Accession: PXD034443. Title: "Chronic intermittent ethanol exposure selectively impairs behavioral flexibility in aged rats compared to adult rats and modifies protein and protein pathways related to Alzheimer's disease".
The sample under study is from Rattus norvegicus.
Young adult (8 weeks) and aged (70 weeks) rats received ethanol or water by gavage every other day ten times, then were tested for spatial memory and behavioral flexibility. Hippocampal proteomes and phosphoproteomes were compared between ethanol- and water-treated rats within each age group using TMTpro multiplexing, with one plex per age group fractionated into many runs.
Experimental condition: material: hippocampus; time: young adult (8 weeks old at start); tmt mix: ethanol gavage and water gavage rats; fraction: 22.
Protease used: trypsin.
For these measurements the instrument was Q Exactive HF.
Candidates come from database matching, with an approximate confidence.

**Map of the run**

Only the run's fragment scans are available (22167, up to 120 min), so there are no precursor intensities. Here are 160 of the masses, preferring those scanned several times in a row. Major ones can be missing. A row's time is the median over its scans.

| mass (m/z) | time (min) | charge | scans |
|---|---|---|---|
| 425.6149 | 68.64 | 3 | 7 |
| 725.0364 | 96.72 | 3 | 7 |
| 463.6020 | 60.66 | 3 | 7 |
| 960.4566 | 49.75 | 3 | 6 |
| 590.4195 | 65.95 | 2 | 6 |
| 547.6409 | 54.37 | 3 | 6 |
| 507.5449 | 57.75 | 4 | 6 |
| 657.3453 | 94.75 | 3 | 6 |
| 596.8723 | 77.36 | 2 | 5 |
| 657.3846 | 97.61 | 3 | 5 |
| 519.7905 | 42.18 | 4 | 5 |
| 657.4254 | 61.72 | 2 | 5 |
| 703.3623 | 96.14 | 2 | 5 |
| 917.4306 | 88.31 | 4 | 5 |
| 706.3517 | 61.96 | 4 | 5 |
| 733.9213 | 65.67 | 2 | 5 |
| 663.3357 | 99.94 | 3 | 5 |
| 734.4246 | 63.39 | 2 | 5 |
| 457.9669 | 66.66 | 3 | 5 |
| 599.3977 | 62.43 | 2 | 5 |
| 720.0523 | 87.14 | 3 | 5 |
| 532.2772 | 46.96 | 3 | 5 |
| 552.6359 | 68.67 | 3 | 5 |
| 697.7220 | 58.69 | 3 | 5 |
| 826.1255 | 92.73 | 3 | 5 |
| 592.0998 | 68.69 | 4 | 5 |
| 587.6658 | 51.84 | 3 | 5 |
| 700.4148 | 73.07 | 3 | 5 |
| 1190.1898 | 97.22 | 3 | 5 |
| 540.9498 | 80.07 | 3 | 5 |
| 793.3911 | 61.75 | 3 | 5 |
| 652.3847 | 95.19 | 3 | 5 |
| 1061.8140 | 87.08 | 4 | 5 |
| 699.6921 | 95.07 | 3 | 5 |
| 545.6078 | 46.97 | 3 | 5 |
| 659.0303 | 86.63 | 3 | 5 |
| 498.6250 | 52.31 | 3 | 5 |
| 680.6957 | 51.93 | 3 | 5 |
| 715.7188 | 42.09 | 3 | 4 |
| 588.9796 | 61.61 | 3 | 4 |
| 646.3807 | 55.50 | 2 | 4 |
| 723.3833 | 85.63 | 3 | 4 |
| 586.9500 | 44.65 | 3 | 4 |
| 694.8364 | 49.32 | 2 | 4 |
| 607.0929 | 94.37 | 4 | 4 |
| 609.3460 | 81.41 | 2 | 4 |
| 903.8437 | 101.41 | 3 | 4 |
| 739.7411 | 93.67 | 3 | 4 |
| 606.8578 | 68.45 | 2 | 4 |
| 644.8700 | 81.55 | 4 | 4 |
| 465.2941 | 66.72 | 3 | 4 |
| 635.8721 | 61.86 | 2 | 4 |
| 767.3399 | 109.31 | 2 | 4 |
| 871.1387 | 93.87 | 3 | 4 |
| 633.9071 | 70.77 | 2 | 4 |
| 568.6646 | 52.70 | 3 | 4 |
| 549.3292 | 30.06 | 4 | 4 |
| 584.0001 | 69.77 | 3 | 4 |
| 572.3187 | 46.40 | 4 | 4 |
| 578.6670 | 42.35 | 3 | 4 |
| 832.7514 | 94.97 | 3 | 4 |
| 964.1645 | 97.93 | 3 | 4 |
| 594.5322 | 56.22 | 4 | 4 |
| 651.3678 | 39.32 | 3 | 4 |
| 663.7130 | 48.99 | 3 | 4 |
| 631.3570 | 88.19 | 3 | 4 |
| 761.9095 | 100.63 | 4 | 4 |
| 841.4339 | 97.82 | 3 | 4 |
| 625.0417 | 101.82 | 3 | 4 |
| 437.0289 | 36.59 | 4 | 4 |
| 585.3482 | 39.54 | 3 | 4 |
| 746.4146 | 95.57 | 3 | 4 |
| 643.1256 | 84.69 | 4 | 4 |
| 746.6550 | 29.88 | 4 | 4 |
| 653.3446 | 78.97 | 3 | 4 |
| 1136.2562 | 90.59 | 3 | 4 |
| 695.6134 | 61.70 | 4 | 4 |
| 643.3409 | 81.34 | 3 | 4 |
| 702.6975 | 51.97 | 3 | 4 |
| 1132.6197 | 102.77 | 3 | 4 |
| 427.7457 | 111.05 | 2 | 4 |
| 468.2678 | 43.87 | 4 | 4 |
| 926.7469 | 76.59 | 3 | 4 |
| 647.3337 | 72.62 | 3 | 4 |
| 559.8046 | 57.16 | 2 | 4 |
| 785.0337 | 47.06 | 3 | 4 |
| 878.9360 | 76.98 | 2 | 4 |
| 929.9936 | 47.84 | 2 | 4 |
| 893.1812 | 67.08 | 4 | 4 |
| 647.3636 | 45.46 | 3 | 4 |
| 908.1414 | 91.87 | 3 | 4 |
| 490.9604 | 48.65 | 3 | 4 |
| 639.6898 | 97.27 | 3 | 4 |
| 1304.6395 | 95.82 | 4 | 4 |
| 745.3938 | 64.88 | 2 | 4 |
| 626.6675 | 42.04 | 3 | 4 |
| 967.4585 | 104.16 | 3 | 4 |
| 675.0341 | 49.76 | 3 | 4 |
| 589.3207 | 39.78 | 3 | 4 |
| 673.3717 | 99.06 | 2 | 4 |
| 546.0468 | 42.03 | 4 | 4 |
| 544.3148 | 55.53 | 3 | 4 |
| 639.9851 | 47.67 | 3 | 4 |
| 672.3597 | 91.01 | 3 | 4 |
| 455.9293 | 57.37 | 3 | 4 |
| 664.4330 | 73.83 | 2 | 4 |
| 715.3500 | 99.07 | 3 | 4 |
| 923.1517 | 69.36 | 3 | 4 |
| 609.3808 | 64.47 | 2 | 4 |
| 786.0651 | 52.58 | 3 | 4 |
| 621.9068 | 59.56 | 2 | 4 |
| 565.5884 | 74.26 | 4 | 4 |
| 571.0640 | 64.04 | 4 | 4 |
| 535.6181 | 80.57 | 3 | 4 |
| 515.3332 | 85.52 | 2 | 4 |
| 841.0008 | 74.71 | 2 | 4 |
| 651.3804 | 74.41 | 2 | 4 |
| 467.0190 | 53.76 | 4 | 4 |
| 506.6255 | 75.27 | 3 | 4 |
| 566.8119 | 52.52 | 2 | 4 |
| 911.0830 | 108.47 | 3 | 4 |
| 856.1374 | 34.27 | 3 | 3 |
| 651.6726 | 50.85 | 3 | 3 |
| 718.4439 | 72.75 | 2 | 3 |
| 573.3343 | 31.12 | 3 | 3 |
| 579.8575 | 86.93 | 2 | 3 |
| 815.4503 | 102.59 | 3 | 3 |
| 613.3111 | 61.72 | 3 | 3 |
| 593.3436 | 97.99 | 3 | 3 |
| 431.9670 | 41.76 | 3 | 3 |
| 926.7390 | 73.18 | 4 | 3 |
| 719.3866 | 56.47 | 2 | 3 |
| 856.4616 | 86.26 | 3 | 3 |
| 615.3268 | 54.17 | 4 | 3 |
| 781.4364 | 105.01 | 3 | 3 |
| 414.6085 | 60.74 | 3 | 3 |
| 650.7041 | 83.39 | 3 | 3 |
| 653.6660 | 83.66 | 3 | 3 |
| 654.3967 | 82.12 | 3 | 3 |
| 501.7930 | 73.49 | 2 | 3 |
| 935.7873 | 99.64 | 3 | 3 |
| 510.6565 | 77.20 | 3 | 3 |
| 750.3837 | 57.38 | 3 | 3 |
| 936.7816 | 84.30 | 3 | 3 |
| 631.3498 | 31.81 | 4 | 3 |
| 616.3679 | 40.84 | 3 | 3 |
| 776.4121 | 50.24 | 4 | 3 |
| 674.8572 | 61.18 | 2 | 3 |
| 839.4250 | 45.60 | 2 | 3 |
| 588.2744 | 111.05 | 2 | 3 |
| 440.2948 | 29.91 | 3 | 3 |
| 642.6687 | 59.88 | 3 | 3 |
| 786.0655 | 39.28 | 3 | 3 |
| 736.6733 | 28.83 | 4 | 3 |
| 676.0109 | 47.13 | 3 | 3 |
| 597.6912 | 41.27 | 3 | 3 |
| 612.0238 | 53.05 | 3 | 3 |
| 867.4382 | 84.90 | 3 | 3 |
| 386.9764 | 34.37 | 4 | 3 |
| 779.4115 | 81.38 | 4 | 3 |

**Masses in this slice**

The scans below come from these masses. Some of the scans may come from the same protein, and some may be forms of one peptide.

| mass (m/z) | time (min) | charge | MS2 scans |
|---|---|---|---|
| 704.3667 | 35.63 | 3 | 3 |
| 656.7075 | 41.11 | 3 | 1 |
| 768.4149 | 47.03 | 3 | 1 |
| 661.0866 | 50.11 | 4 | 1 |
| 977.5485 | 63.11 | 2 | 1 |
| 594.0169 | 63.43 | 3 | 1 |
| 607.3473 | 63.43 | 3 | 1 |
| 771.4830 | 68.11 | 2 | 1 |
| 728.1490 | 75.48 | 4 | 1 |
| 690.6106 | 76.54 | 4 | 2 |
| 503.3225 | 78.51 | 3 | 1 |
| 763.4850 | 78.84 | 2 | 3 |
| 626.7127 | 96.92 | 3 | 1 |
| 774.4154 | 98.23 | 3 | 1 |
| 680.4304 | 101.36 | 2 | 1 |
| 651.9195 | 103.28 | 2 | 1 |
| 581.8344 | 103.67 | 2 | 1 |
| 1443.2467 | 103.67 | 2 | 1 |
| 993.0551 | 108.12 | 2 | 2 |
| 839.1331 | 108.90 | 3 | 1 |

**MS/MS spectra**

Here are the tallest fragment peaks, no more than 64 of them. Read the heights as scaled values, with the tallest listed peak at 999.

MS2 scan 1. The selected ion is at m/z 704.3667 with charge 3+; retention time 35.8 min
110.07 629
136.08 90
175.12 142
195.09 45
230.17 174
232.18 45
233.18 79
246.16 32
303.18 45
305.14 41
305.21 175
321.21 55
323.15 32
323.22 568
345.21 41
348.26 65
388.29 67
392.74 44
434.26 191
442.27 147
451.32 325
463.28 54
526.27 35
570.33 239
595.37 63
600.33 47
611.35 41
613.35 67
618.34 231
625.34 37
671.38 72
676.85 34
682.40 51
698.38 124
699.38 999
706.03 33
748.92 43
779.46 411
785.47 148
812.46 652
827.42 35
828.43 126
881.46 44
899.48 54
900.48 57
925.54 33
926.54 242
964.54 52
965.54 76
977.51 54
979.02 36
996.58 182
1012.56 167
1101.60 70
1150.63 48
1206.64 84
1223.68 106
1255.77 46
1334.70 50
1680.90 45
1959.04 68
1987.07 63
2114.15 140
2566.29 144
Peak assignments: 699.38 -> b3, 812.46 -> b4, 110.07 -> immonium H, 451.32 -> y1, 570.33 -> b2, 996.58 -> b6, 305.21 -> intact tag, 442.27 -> b1, 698.38 -> y3, 671.38 -> a3, 463.28 -> b5^2+, 611.35 -> y2, 827.42 -> y4, 925.54 -> b5
Candidates, best first:
1) [+304.2071]-HQELLAC[+57.0215]QESC[+57.0215]K[+304.2071]	0.99
Source protein: Spectrin repeat containing nuclear envelope protein 1 (Syne1, A0ABK0LEP2)
Probable second peptide in the scan: [+304.2071]-EPSPPSIHGQPSSGK[+304.2071], 3+, precursor 705.06. Ions: 595.37 -> y3, 618.34 -> b3, 682.40 -> y4, 779.46 -> y5, 899.48 -> b6, 964.54 -> y7, 1012.56 -> b7, 1101.60 -> y8, 1206.64 -> b9, 1334.70 -> b10

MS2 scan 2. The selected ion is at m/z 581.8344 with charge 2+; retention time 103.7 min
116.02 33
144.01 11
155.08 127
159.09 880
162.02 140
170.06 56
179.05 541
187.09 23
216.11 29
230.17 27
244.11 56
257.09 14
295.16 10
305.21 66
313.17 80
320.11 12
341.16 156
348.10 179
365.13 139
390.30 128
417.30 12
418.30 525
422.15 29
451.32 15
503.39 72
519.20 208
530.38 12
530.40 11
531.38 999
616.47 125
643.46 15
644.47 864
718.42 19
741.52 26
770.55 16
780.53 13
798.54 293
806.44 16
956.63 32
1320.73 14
Peak assignments: 531.38 -> b2, 159.09 -> immonium W, 644.47 -> b3, 179.05 -> y1, 418.30 -> b1, 798.54 -> b5, 519.20 -> y4, 341.16 -> internal-PGW, 365.13 -> y2, 390.30 -> a1, 155.08 -> internal-PG, 616.47 -> a3, 503.39 -> a2, 305.21 -> intact tag, 244.11 -> internal-GW, 422.15 -> y3, 216.11 -> internal-GW-CO, 741.52 -> b4, 770.55 -> a5, 780.53 -> b5-H2O
Candidates, best first:
1) [+304.2071]-LLLPGWC[+57.0215]	0.99
Source protein: Neurochondrin (Ncdn, O35095)

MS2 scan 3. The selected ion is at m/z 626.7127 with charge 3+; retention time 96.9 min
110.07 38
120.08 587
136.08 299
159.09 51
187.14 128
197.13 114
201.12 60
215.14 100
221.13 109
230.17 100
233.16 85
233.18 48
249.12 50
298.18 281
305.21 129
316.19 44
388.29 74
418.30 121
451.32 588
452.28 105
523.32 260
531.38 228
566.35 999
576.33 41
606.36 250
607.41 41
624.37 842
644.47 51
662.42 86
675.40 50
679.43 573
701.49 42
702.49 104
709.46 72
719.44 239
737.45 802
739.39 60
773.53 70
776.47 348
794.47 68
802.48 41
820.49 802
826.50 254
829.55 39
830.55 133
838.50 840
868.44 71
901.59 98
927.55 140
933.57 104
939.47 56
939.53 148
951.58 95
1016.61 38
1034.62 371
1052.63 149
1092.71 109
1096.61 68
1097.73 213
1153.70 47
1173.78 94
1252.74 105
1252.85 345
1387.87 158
Peak assignments: 566.35 -> y2, 624.37 -> b3, 838.50 -> b5, 737.45 -> b4, 820.49 -> b5-H2O, 451.32 -> y1, 120.08 -> immonium F, 679.43 -> y3, 1034.62 -> b7-H2O, 298.18 -> internal-TIT-H2O, 523.32 -> b2, 826.50 -> y4, 606.36 -> b3-H2O, 719.44 -> b4-H2O, 1052.63 -> b7, 927.55 -> y5, 305.21 -> intact tag, 187.14 -> internal-TI-CO, 197.13 -> internal-TI-H2O, 221.13 -> internal-TF-CO, 452.28 -> b1, 933.57 -> b6-H2O, 215.14 -> internal-TI, 951.58 -> b6, 709.46 -> a4, 249.12 -> internal-TF, 316.19 -> internal-TIT
Candidates, best first:
1) [+304.2071]-FATITLTFIDK[+304.2071]	0.99
Source protein: Activator of 90 kDa heat shock protein ATPase homolog 1 (Ahsa1, M0R811)

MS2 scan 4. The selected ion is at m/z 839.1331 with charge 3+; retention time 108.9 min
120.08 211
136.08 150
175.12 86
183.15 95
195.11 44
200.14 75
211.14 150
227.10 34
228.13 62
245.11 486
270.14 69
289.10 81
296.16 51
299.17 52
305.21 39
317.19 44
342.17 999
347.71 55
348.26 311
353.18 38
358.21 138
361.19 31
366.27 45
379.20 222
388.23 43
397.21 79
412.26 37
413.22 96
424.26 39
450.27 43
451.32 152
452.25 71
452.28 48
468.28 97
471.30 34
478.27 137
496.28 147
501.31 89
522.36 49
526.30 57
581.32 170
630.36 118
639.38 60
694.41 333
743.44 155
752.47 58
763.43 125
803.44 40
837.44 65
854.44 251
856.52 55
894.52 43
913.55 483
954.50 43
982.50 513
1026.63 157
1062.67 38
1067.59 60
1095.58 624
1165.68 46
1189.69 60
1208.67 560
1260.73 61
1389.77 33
Peak assignments: 342.17 -> y3, 1095.58 -> b6, 1208.67 -> b7, 982.50 -> b5, 245.11 -> y2, 694.41 -> b3, 854.44 -> b4, 120.08 -> immonium F, 581.32 -> b2, 211.14 -> internal-LP, 496.28 -> internal-PPTTV, 358.21 -> internal-PLF, 183.15 -> internal-LP-CO, 289.10 -> internal-C[+57.0215]Q, 397.21 -> internal-PPTT, 837.44 -> y8, 1067.59 -> a6, 296.16 -> internal-PPT, 452.28 -> b1, 195.11 -> internal-PP, 954.50 -> a5, 305.21 -> intact tag, 227.10 -> y2-H2O, 471.30 -> internal-LPLF
Candidates, best first:
1) [+304.2071]-FELC[+57.0215]QLLPLFLPPTTVPPE	0.99
Source protein: Neurochondrin (Ncdn, O35095)

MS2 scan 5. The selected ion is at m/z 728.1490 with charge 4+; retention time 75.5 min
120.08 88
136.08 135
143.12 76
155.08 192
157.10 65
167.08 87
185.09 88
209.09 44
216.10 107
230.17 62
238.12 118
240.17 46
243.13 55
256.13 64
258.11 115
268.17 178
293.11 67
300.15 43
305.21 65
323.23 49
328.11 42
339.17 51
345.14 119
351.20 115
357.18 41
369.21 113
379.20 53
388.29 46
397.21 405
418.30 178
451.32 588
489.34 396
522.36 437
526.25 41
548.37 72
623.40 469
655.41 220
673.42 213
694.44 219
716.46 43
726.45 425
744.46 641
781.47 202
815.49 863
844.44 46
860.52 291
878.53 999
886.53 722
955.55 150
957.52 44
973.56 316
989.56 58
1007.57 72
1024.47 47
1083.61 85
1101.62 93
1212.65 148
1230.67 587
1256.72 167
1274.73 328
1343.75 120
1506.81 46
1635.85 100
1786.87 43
Peak assignments: 878.53 -> y6, 815.49 -> b6, 886.53 -> b7, 744.46 -> b5, 451.32 -> y1, 1230.67 -> b10, 623.40 -> y3, 522.36 -> y2, 726.45 -> b5-H2O, 397.21 -> internal-EPGL, 489.34 -> b2, 1274.73 -> y10, 973.56 -> b8, 860.52 -> y6-H2O, 655.41 -> b4-H2O, 694.44 -> y4, 673.42 -> b4, 781.47 -> y5, 155.08 -> internal-PG, 268.17 -> internal-PGL, 418.30 -> b1, 1256.72 -> y10-H2O, 955.55 -> b8-H2O, 1212.65 -> b10-H2O, 136.08 -> immonium Y, 1343.75 -> b11, 345.14 -> internal-SQE, 238.12 -> internal-APS-H2O, 258.11 -> internal-QE, 216.10 -> internal-SQ, 1635.85 -> b13, 1101.62 -> b9, 185.09 -> internal-PS, 167.08 -> internal-PS-H2O, 1083.61 -> b9-H2O, 1007.57 -> y7, 293.11 -> internal-YE, 157.10 -> internal-PS-CO, 305.21 -> intact tag, 256.13 -> internal-APS, 989.56 -> y7-H2O, 243.13 -> internal-EL, 1506.81 -> b12, 300.15 -> internal-GLE, 716.46 -> a5, 357.18 -> internal-PSAT
Candidates, best first:
1) [+304.2071]-IAPSAAASQELYEPGLEPSATAK[+304.2071]	0.99
Source protein: Spectrin repeat containing nuclear envelope protein 1 (Syne1, A0ABK0LEP2)

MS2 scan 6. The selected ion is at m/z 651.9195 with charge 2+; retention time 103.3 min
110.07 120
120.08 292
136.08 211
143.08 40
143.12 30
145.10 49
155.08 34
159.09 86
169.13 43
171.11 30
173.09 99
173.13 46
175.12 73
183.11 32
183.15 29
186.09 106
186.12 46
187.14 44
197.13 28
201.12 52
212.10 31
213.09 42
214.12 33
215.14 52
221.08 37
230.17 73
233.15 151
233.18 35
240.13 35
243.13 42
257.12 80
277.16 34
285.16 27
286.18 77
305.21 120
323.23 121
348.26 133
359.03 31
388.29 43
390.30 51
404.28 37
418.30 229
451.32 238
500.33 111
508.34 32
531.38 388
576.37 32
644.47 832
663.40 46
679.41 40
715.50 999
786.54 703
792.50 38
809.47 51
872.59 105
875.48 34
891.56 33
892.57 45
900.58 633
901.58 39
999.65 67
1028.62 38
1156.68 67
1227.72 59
Peak assignments: 715.50 -> b4, 644.47 -> b3, 786.54 -> b5, 900.58 -> b6, 531.38 -> b2, 418.30 -> b1, 233.15 -> y2, 305.21 -> intact tag, 186.09 -> internal-AN, 872.59 -> a6, 173.09 -> internal-AT, 257.12 -> internal-AAN, 286.18 -> y3-H2O, 999.65 -> b7, 215.14 -> y2-H2O, 390.30 -> a1, 145.10 -> internal-AT-CO, 186.12 -> internal-NV-CO, 143.08 -> internal-AA, 155.08 -> internal-AT-H2O, 214.12 -> internal-NV, 143.12 -> internal-VA-CO, 171.11 -> internal-VA, 285.16 -> internal-ANV
Candidates, best first:
1) [+304.2071]-LLLAANVATL	0.99
Source protein: Neurochondrin (Ncdn, O35095)

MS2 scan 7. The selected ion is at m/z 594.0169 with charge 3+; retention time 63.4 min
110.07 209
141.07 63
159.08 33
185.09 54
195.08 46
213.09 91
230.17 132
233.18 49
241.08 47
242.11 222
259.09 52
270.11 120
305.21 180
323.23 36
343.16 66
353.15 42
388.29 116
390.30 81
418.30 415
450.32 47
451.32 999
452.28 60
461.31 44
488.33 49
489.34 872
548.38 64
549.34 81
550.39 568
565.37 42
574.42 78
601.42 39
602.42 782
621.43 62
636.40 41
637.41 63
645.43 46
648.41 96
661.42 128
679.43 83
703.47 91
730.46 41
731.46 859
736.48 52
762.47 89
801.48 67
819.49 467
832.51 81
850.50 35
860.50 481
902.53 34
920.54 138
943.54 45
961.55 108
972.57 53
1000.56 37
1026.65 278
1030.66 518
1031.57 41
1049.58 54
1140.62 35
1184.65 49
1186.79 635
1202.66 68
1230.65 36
Peak assignments: 451.32 -> y1, 489.34 -> b2, 731.46 -> b4, 602.42 -> b3, 550.39 -> y2, 860.50 -> b5, 819.49 -> y5, 418.30 -> b1, 242.11 -> internal-TGT[-18.0106], 305.21 -> intact tag, 920.54 -> y6, 661.42 -> y3-H2O, 270.11 -> internal-GT[-18.0106]E, 961.55 -> b6, 213.09 -> internal-T[-18.0106]E, 703.47 -> a4, 762.47 -> y4, 679.43 -> y3, 832.51 -> a5, 390.30 -> a1, 574.42 -> a3, 1202.66 -> a9, 801.48 -> y5-H2O, 141.07 -> internal-GT[-18.0106], 1049.58 -> y7, 185.09 -> internal-T[-18.0106]E-CO, 259.09 -> internal-EE, 241.08 -> internal-EE-H2O, 195.08 -> internal-T[-18.0106]E-H2O, 943.54 -> b6-H2O, 1031.57 -> y7-H2O, 1000.56 -> b7-H2O, 1230.65 -> b9, 902.53 -> y6-H2O, 159.08 -> internal-TG
Candidates, best first:
1) [+304.2071]-LALEETGT[-18.0106]EVK[+304.2071]	0.85
Source protein: Neurochondrin (Ncdn, O35095)

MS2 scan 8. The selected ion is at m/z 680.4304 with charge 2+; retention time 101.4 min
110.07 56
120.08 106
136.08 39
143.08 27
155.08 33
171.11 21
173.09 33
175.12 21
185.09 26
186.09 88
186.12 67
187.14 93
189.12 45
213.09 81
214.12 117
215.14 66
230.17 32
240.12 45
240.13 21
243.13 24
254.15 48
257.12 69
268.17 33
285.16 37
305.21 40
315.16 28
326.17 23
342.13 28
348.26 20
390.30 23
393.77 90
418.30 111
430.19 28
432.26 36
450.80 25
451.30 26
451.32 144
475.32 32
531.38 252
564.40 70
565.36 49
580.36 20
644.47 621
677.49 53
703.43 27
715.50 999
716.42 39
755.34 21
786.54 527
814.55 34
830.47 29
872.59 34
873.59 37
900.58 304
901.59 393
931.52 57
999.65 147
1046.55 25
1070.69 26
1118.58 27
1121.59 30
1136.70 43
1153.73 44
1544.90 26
Compared with scan 6, the neutral mass is about 57.02 Da heavier. Recurring here: scan 6's b1, b2, b3, b4, b5, b6 and b7.
Peak assignments: 715.50 -> b4, 644.47 -> b3, 786.54 -> b5, 900.58 -> b6, 531.38 -> b2, 999.65 -> b7, 214.12 -> internal-NV, 418.30 -> b1, 187.14 -> internal-TL-CO, 186.09 -> internal-AN, 257.12 -> internal-AAN, 186.12 -> internal-NV-CO, 215.14 -> internal-TL, 189.12 -> y2, 1153.73 -> b9-H2O, 305.21 -> intact tag, 285.16 -> internal-ANV, 873.59 -> a6 13C, 872.59 -> a6, 173.09 -> internal-AT, 155.08 -> internal-AT-H2O, 143.08 -> internal-AA, 1070.69 -> b8, 390.30 -> a1, 171.11 -> y2-H2O
Candidates, best first:
1) [+304.2071]-LLLAANVATLG	0.99
Source protein: Neurochondrin (Ncdn, O35095)

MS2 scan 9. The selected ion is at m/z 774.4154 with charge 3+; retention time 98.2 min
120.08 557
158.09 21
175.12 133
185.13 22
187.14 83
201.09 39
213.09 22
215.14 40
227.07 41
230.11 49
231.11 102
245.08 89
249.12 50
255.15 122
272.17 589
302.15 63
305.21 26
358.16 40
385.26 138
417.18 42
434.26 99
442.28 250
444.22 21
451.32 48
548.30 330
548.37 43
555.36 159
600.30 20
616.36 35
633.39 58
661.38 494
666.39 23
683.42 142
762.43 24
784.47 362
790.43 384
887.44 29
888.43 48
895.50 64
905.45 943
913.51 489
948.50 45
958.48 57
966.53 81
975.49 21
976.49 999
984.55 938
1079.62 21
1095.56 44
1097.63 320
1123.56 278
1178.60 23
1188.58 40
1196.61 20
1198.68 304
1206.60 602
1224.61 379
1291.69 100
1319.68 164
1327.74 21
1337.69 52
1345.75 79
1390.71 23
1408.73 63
Peak assignments: 976.49 -> b6, 905.45 -> b5, 984.55 -> y9, 1206.60 -> b8-H2O, 272.17 -> y2, 120.08 -> immonium F, 661.38 -> b3, 913.51 -> y8, 790.43 -> b4, 1224.61 -> b8, 784.47 -> y7, 548.30 -> b2, 1097.63 -> y10, 1198.68 -> y11, 1123.56 -> b7, 442.28 -> y4, 1319.68 -> b9-H2O, 555.36 -> y5, 683.42 -> y6, 385.26 -> y3, 175.12 -> y1, 255.15 -> y2-NH3, 231.11 -> internal-FT-H2O, 434.26 -> b1, 245.08 -> internal-ED, 187.14 -> internal-TI-CO, 966.53 -> y9-H2O, 1345.75 -> y12, 895.50 -> y8-H2O, 1408.73 -> b10, 633.39 -> a3, 958.48 -> b6-H2O, 1337.69 -> b9, 249.12 -> internal-FT, 230.11 -> internal-TQ, 888.43 -> b5-NH3, 948.50 -> a6, 1095.56 -> a7, 227.07 -> internal-ED-H2O, 358.16 -> internal-LED, 215.14 -> internal-TI, 201.09 -> internal-AE, 887.44 -> b5-H2O, 305.21 -> intact tag, 762.43 -> a4, 1390.71 -> b10-H2O, 666.39 -> y6-NH3, 185.13 -> internal-IA, 1079.62 -> y10-H2O, 158.09 -> y1-NH3, 1327.74 -> y12-H2O, 1196.61 -> a8
Candidates, best first:
1) [+304.2071]-ENLEDAFTIAETQLGIPR	0.99
Source protein: Spectrin repeat containing nuclear envelope protein 1 (Syne1, A0ABK0LEP2)

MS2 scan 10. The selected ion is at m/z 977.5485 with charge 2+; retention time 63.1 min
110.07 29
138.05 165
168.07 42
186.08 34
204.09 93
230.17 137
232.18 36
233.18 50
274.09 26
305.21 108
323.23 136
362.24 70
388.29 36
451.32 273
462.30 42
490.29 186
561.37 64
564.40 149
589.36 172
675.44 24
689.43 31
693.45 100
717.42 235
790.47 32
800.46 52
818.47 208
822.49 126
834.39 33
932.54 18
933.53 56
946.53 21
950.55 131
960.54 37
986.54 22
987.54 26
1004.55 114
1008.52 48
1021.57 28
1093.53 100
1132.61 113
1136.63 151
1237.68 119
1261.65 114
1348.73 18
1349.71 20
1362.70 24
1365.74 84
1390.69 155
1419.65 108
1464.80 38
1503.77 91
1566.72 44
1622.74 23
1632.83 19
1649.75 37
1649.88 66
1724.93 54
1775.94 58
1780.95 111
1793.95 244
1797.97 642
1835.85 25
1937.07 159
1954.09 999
Peak assignments: 1954.09 -> precursor, 451.32 -> y1, 717.42 -> b4, 818.47 -> b5, 490.29 -> b2, 589.36 -> b3, 1390.69 -> b9, 1136.63 -> y6, 564.40 -> y2, 950.55 -> y5, 822.49 -> y4, 1237.68 -> y7, 1004.55 -> b6, 1261.65 -> b8, 1132.61 -> b7, 305.21 -> intact tag, 693.45 -> y3, 1503.77 -> b10, 1365.74 -> y8, 362.24 -> b1, 561.37 -> a3, 933.53 -> y5-NH3, 800.46 -> b5-H2O, 462.30 -> a2, 1464.80 -> y9, 790.47 -> a5, 689.43 -> a4, 987.54 -> b6-H2O 13C, 675.44 -> y3-H2O, 1362.70 -> a9, 986.54 -> b6-H2O, 932.54 -> y5-H2O
Candidates, best first:
1) [+304.2071]-GQVQTWQEELK[+304.2071]	0.99
Source protein: Spectrin repeat containing nuclear envelope protein 1 (Syne1, A0ABK0LEP2)

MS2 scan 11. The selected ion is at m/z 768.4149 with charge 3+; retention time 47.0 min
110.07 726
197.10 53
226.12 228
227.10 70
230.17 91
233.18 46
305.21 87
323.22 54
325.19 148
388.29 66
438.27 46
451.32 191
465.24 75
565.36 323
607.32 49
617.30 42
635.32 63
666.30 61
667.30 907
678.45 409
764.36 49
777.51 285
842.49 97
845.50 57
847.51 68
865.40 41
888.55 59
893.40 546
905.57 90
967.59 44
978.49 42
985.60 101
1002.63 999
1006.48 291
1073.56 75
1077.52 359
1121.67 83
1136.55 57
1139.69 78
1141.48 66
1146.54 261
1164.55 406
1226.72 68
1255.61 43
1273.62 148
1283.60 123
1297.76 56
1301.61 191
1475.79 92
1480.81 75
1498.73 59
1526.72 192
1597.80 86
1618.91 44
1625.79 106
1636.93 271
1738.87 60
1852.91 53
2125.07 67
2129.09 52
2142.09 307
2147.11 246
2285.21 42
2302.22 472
Peak assignments: 1002.63 -> y6, 667.30 -> b3, 110.07 -> immonium H, 893.40 -> b5, 678.45 -> y3, 1164.55 -> b8, 1077.52 -> b7, 565.36 -> y2, 1006.48 -> b6, 777.51 -> y4, 1636.93 -> y12, 1146.54 -> b8-H2O, 226.12 -> internal-PQ, 1526.72 -> b11, 1301.61 -> b9, 451.32 -> y1, 1273.62 -> a9, 325.19 -> internal-PQV, 1283.60 -> b9-H2O, 1625.79 -> b12, 985.60 -> y6-NH3, 905.57 -> y5, 305.21 -> intact tag, 1597.80 -> a12, 1139.69 -> y7, 465.24 -> b1, 227.10 -> internal-PE, 1226.72 -> y8, 635.32 -> internal-PELASH, 1738.87 -> b13, 888.55 -> y5-NH3, 1498.73 -> a11, 1136.55 -> a8, 1297.76 -> y9, 1852.91 -> b14, 764.36 -> b4, 438.27 -> internal-PQVL, 1618.91 -> y12-H2O, 978.49 -> a6, 865.40 -> a5
Candidates, best first:
1) [+304.2071]-C[+57.0215]SDPELASHPQVLNK[+304.2071]	0.99
Source protein: Neurochondrin (Ncdn, O35095)

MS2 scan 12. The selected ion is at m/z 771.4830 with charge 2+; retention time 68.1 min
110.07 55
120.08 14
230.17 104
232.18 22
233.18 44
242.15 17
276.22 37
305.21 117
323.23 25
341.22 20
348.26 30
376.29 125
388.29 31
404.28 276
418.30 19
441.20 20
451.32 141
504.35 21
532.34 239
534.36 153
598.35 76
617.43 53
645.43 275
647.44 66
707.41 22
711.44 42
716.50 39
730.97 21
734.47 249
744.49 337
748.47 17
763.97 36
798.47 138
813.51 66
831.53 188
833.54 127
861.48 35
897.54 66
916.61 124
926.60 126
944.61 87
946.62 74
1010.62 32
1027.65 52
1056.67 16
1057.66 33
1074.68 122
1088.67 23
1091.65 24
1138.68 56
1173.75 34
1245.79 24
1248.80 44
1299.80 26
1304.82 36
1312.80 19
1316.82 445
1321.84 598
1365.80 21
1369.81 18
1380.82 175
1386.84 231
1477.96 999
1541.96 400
Peak assignments: 1541.96 -> precursor, 744.49 -> b4, 404.28 -> b1, 645.43 -> b3, 734.47 -> y4-CH4SO, 532.34 -> b2, 831.53 -> b5, 534.36 -> y2-CH4SO, 451.32 -> y1, 798.47 -> y4, 833.54 -> y5-CH4SO, 926.60 -> b6-H2O, 376.29 -> a1, 916.61 -> a6, 1074.68 -> y7-CH4SO, 305.21 -> intact tag, 944.61 -> b6, 598.35 -> y2, 946.62 -> y6-CH4SO, 897.54 -> y5, 813.51 -> b5-H2O, 647.44 -> y3-CH4SO, 1138.68 -> y7, 617.43 -> a3, 1027.65 -> b7-CH4SO, 711.44 -> y3, 716.50 -> a4, 1010.62 -> y6, 1091.65 -> b7, 504.35 -> a2, 341.22 -> internal-QLV
Candidates, best first:
1) [+304.2071]-VQLVSIM[+15.9949]K[+304.2071]	0.99
Source protein: Neurochondrin (Ncdn, O35095)

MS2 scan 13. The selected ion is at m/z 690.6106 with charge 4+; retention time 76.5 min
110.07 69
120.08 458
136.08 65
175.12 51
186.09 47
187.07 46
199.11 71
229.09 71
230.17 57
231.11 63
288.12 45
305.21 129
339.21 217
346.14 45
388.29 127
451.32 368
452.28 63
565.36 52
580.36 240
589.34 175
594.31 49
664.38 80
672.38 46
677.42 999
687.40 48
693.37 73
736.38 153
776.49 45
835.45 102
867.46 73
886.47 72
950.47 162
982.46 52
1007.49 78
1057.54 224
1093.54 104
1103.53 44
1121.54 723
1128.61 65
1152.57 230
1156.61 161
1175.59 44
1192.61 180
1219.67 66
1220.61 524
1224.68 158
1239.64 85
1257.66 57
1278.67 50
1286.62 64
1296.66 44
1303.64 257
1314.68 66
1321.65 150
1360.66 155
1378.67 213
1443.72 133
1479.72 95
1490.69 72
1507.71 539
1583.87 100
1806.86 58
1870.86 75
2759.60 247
Peak assignments: 677.42 -> y3, 1121.54 -> b7, 1507.71 -> b11, 1220.61 -> b8, 120.08 -> immonium F, 451.32 -> y1, 1303.64 -> b9-H2O, 580.36 -> y2, 1057.54 -> b7-CH4SO, 339.21 -> y3^2+, 1378.67 -> b10, 1192.61 -> a8, 589.34 -> b2, 950.47 -> b5, 1156.61 -> b8-CH4SO, 1360.66 -> b10-H2O, 736.38 -> b3, 1321.65 -> b9, 1443.72 -> b11-CH4SO, 305.21 -> intact tag, 1093.54 -> a7, 835.45 -> b4, 1479.72 -> a11, 1007.49 -> b6, 1870.86 -> b14, 886.47 -> b5-CH4SO, 1490.69 -> b11-NH3, 110.07 -> immonium H, 1314.68 -> b10-CH4SO, 452.28 -> b1, 1806.86 -> b14-CH4SO, 1257.66 -> b9-CH4SO, 672.38 -> b3-CH4SO, 187.07 -> internal-GE, 288.12 -> internal-TGE, 776.49 -> y4, 1103.53 -> b7-H2O
Candidates, best first:
1) [+304.2071]-FHM[+15.9949]VDGNVTGEFTDLVPEK[+304.2071]	0.99
Source protein: Activator of 90 kDa heat shock protein ATPase homolog 1 (Ahsa1, M0R811)

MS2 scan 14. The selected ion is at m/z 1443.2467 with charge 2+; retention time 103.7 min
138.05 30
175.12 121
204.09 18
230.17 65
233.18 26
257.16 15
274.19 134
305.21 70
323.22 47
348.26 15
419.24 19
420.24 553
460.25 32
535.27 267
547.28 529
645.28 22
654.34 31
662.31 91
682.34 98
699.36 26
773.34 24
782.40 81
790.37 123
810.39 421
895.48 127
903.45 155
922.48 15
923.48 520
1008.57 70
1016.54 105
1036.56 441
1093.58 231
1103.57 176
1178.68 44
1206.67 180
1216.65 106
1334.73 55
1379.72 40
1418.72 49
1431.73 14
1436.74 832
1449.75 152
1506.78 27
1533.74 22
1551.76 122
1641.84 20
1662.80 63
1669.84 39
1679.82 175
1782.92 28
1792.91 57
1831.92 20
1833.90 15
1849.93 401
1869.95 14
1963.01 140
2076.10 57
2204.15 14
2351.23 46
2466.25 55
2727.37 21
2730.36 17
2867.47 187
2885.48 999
Peak assignments: 2885.48 -> precursor, 1436.74 -> y13, 420.24 -> b1, 547.28 -> y5, 923.48 -> b5, 1036.56 -> b6, 810.39 -> b4, 1849.93 -> y17, 535.27 -> b2, 1093.58 -> b7, 1206.67 -> b8, 1103.57 -> y10, 1679.82 -> y15, 903.45 -> y8, 1449.75 -> b10, 1963.01 -> y18, 274.19 -> y2, 895.48 -> a5, 790.37 -> y7, 1551.76 -> y14, 175.12 -> y1, 1216.65 -> y11, 1016.54 -> y9, 682.34 -> b3, 662.31 -> y6, 782.40 -> a4, 1008.57 -> a6, 305.21 -> intact tag, 1662.80 -> y15-NH3, 1792.91 -> y16, 2076.10 -> y19, 2466.25 -> y22, 1334.73 -> b9, 1418.72 -> y13-H2O, 2351.23 -> y21, 1178.68 -> a8, 1379.72 -> y12, 1669.84 -> b12, 460.25 -> y4, 654.34 -> a3, 1782.92 -> b13, 1506.78 -> b11, 773.34 -> y7-NH3, 1533.74 -> y14-H2O, 645.28 -> y6-NH3, 1831.92 -> y17-H2O, 1641.84 -> a12, 257.16 -> y2-NH3, 1431.73 -> b10-H2O, 2204.15 -> y20, 1869.95 -> b14
Candidates, best first:
1) [+304.2071]-N[+0.9840]DFQLIGIQDGYLSLLQDSGEVR	0.99
Source protein: Eukaryotic translation initiation factor 5A-1 (Eif5a, Q3T1J1)

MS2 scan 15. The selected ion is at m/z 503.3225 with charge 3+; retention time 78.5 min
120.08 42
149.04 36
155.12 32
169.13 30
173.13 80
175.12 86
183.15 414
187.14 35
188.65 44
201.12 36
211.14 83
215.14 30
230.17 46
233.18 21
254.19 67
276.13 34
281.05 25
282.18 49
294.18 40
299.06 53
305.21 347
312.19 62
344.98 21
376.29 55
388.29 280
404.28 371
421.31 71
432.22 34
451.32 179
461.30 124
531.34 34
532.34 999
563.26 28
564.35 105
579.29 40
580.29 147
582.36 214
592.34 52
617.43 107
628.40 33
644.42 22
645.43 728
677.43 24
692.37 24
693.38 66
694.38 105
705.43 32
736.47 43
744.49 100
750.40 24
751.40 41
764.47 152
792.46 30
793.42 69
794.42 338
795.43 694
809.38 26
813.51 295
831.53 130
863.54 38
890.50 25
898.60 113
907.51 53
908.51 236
Peak assignments: none
Candidates, best first: unidentified

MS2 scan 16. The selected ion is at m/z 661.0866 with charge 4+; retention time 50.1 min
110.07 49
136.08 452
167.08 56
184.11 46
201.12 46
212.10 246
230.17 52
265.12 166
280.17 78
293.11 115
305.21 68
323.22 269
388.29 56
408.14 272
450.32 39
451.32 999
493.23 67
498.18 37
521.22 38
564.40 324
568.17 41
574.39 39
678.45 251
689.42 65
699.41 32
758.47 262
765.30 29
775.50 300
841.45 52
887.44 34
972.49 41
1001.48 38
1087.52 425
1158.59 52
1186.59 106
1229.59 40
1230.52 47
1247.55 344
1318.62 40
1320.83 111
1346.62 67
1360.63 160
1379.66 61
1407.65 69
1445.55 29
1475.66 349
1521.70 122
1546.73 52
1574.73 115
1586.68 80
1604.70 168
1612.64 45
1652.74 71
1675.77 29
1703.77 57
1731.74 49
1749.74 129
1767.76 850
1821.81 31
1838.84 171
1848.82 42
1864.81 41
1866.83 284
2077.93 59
Peak assignments: 451.32 -> y1, 1767.76 -> b12, 136.08 -> immonium Y, 564.40 -> y2, 775.50 -> y4, 1866.83 -> b13, 758.47 -> y4-NH3, 678.45 -> y3, 212.10 -> internal-PN, 1838.84 -> a13, 1749.74 -> b12-H2O, 1521.70 -> b10, 1652.74 -> b11, 1407.65 -> b9, 305.21 -> intact tag, 1379.66 -> a9, 2077.93 -> b15, 110.07 -> immonium H, 184.11 -> internal-PN-CO, 1848.82 -> b13-H2O, 498.18 -> internal-HNMD
Candidates, best first:
1) [+304.2071]-YEDIC[+57.0215]PSTHNMDVPNIK[+304.2071]	0.99
Source protein: Eukaryotic translation initiation factor 5A-1 (Eif5a, Q3T1J1)

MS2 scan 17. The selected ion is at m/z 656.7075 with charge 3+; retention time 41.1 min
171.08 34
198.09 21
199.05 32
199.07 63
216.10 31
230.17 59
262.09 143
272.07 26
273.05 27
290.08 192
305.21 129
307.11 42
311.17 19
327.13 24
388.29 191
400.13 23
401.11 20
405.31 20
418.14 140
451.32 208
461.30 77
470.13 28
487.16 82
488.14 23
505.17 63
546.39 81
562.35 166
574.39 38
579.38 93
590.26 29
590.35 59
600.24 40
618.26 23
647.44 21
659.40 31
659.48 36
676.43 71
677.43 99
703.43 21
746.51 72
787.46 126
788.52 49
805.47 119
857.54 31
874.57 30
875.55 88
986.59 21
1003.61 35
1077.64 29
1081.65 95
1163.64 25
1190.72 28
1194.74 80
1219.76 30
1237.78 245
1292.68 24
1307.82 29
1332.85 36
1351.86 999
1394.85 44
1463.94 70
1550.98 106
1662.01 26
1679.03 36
Peak assignments: 1237.78 -> y5, 451.32 -> y1, 290.08 -> b2, 562.35 -> y2-NH3, 262.09 -> a2, 418.14 -> b3, 305.21 -> intact tag, 787.46 -> y4-H2O, 805.47 -> y4, 1550.98 -> y8, 579.38 -> y2, 487.16 -> b4-H2O, 546.39 -> internal-LK[+304.2071], 746.51 -> internal-SLLK[+304.2071], 676.43 -> y3, 1463.94 -> y7, 505.17 -> b4, 788.52 -> internal-LLK[+304.2071]E, 600.24 -> b5-H2O, 659.48 -> internal-LLK[+304.2071], 1679.03 -> y9, 1332.85 -> y6-H2O, 216.10 -> internal-QS, 659.40 -> y3-NH3, 1219.76 -> y5-H2O, 590.26 -> a5, 272.07 -> b2-H2O, 1662.01 -> y9-NH3, 1163.64 -> b7, 1292.68 -> b8, 488.14 -> b4-NH3, 618.26 -> b5, 400.13 -> b3-H2O, 198.09 -> internal-QS-H2O, 401.11 -> b3-NH3
Candidates, best first:
1) C[+57.0215]EQSLLK[+304.2071]EPQK[+304.2071]	0.99
Source protein: Neurochondrin (Ncdn, O35095)

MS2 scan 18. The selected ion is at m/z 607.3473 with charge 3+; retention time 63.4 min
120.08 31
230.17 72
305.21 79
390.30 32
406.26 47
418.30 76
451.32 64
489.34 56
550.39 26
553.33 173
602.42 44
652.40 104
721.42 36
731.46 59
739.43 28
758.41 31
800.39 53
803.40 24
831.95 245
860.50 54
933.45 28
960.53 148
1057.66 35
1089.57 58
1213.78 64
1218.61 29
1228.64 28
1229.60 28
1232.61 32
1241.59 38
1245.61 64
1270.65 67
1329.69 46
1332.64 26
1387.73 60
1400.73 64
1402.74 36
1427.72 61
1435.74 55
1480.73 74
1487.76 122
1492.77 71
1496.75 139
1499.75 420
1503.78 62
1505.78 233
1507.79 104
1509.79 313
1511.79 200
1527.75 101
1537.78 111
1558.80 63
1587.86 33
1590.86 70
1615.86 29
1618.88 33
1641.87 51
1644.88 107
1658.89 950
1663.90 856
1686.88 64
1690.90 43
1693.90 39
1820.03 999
Peak assignments: 1820.03 -> precursor, 960.53 -> y6, 305.21 -> intact tag, 418.30 -> b1, 1270.65 -> b9, 451.32 -> y1, 731.46 -> b4, 1089.57 -> y7, 489.34 -> b2, 860.50 -> b5, 602.42 -> b3, 1402.74 -> y10, 390.30 -> a1, 1218.61 -> y8, 550.39 -> y2
Candidates, best first:
1) [+304.2071]-LALEETGTEVK[+304.2071] plus a sodium ion in place of a proton (+21.982 Da), site not determined	0.40
Source protein: Neurochondrin (Ncdn, O35095), if the peptide is right

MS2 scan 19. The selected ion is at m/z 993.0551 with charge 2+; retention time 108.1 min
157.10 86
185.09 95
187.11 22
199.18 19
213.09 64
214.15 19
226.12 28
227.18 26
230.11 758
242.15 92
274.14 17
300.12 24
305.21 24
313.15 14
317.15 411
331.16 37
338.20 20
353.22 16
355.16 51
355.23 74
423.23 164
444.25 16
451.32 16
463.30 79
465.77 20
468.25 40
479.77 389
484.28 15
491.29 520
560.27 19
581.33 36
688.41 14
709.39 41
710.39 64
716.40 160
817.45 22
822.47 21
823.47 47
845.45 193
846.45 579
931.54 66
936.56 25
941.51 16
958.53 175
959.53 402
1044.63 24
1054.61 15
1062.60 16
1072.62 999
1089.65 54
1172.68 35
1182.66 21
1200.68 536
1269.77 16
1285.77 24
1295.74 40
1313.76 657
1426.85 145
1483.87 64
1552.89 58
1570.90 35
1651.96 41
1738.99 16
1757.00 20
Peak assignments: 230.11 -> y2, 491.29 -> b1, 317.15 -> y3, 845.45 -> b4, 958.53 -> b5, 716.40 -> b3, 463.30 -> a1, 355.23 -> internal-LLQ, 213.09 -> y2-NH3, 355.16 -> internal-PQE, 709.39 -> internal-PQELLQ, 468.25 -> internal-PQEL, 1295.74 -> b8-NH3, 331.16 -> internal-GSVS, 581.33 -> internal-PQELL, 300.12 -> y3-NH3, 305.21 -> intact tag, 817.45 -> a4, 560.27 -> y6, 274.14 -> internal-SVS, 941.51 -> b5-NH3, 484.28 -> internal-QELL, 688.41 -> a3
Candidates, best first:
1) [+304.2071]-WPQELLQLLGSVSPN	0.99
Source protein: Neurochondrin (Ncdn, O35095)

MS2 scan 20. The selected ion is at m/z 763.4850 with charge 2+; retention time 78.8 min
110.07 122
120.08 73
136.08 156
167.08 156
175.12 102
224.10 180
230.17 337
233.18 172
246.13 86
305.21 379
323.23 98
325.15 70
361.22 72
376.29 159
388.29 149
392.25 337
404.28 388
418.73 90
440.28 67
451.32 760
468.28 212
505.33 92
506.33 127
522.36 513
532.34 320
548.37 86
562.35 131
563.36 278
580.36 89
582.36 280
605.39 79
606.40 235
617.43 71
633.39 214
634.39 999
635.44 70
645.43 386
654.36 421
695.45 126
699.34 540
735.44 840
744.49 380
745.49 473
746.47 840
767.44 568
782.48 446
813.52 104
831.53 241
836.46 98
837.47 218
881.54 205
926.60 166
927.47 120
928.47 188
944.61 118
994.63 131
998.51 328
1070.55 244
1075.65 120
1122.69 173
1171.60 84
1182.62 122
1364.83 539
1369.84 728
Compared with scan 12, this peptide measures about 16.00 Da lighter. Shared peaks include that scan's b1, b2, b3, b4, b5, b6 and y1. Shifted by that mass: that scan's b7 to 1075.65, y2 to 582.36, y3 to 695.45, y4 to 782.48, y5 to 881.54.
Peak assignments: 451.32 -> y1, 782.48 -> y4, 404.28 -> b1, 645.43 -> b3, 744.49 -> b4, 305.21 -> intact tag, 532.34 -> b2, 582.36 -> y2, 831.53 -> b5, 881.54 -> y5, 1122.69 -> y7, 926.60 -> b6-H2O, 376.29 -> a1, 994.63 -> y6, 695.45 -> y3, 1075.65 -> b7, 944.61 -> b6, 813.52 -> b5-H2O, 617.43 -> a3
Candidates, best first:
1) [+304.2071]-VQLVSIMK[+304.2071]	0.99
Source protein: Neurochondrin (Ncdn, O35095)

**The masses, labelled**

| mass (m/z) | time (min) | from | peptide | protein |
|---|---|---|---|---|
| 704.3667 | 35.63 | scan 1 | [+304.2071]-HQELLAC[+57.0215]QESC[+57.0215]K[+304.2071] | Syne1 |
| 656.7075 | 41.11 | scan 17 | C[+57.0215]EQSLLK[+304.2071]EPQK[+304.2071] | Ncdn |
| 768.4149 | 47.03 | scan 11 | [+304.2071]-C[+57.0215]SDPELASHPQVLNK[+304.2071] | Ncdn |
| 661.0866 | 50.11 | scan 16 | [+304.2071]-YEDIC[+57.0215]PSTHNMDVPNIK[+304.2071] | Eif5a |
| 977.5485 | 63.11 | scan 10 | [+304.2071]-GQVQTWQEELK[+304.2071] | Syne1 |
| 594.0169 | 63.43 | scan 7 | [+304.2071]-LALEETGT[-18.0106]EVK[+304.2071] | Ncdn |
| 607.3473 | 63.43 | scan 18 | [+304.2071]-LALEETGTEVK[+304.2071] + a sodium ion in place of a proton (+21.982 Da) (site open) (only a guess) | Ncdn, if the peptide is right |
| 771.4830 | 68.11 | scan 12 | [+304.2071]-VQLVSIM[+15.9949]K[+304.2071] | Ncdn |
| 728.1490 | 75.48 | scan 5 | [+304.2071]-IAPSAAASQELYEPGLEPSATAK[+304.2071] | Syne1 |
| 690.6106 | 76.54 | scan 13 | [+304.2071]-FHM[+15.9949]VDGNVTGEFTDLVPEK[+304.2071] | Ahsa1 |
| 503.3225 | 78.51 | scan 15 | unlabelled | - |
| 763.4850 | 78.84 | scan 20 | [+304.2071]-VQLVSIMK[+304.2071] | Ncdn |
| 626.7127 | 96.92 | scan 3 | [+304.2071]-FATITLTFIDK[+304.2071] | Ahsa1 |
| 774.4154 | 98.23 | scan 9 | [+304.2071]-ENLEDAFTIAETQLGIPR | Syne1 |
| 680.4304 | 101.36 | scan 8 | [+304.2071]-LLLAANVATLG | Ncdn |
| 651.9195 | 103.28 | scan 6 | [+304.2071]-LLLAANVATL | Ncdn |
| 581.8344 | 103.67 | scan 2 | [+304.2071]-LLLPGWC[+57.0215] | Ncdn |
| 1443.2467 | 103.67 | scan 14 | [+304.2071]-N[+0.9840]DFQLIGIQDGYLSLLQDSGEVR | Eif5a |
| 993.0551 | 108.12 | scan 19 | [+304.2071]-WPQELLQLLGSVSPN | Ncdn |
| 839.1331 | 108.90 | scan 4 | [+304.2071]-FELC[+57.0215]QLLPLFLPPTTVPPE | Ncdn |

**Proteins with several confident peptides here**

- Scans 1, 5, 9 and 10: 4 peptides of Spectrin repeat containing nuclear envelope protein 1 (Syne1, A0ABK0LEP2). These scans cover residues 244-261, 845-856, 4844-4854 and 5917-5939 of its 8820 residues.
- Scans 2, 4, 6, 7, 8, 11, 12, 17, 19 and 20: 9 peptides of Neurochondrin (Ncdn, O35095). These scans cover residues 115-129, 238-256, 320-330, 351-369, 463-469, 563-573 and 663-677 of its 729 residues. Scan 18 may belong here too.
- Scans 3 and 13: 2 peptides of Activator of 90 kDa heat shock protein ATPase homolog 1 (Ahsa1, M0R811). These scans cover residues 250-268 and 284-294 of its 338 residues.
- Scans 14 and 16: 2 peptides of Eukaryotic translation initiation factor 5A-1 (Eif5a, Q3T1J1). These scans cover residues 69-85 and 87-109 of its 154 residues.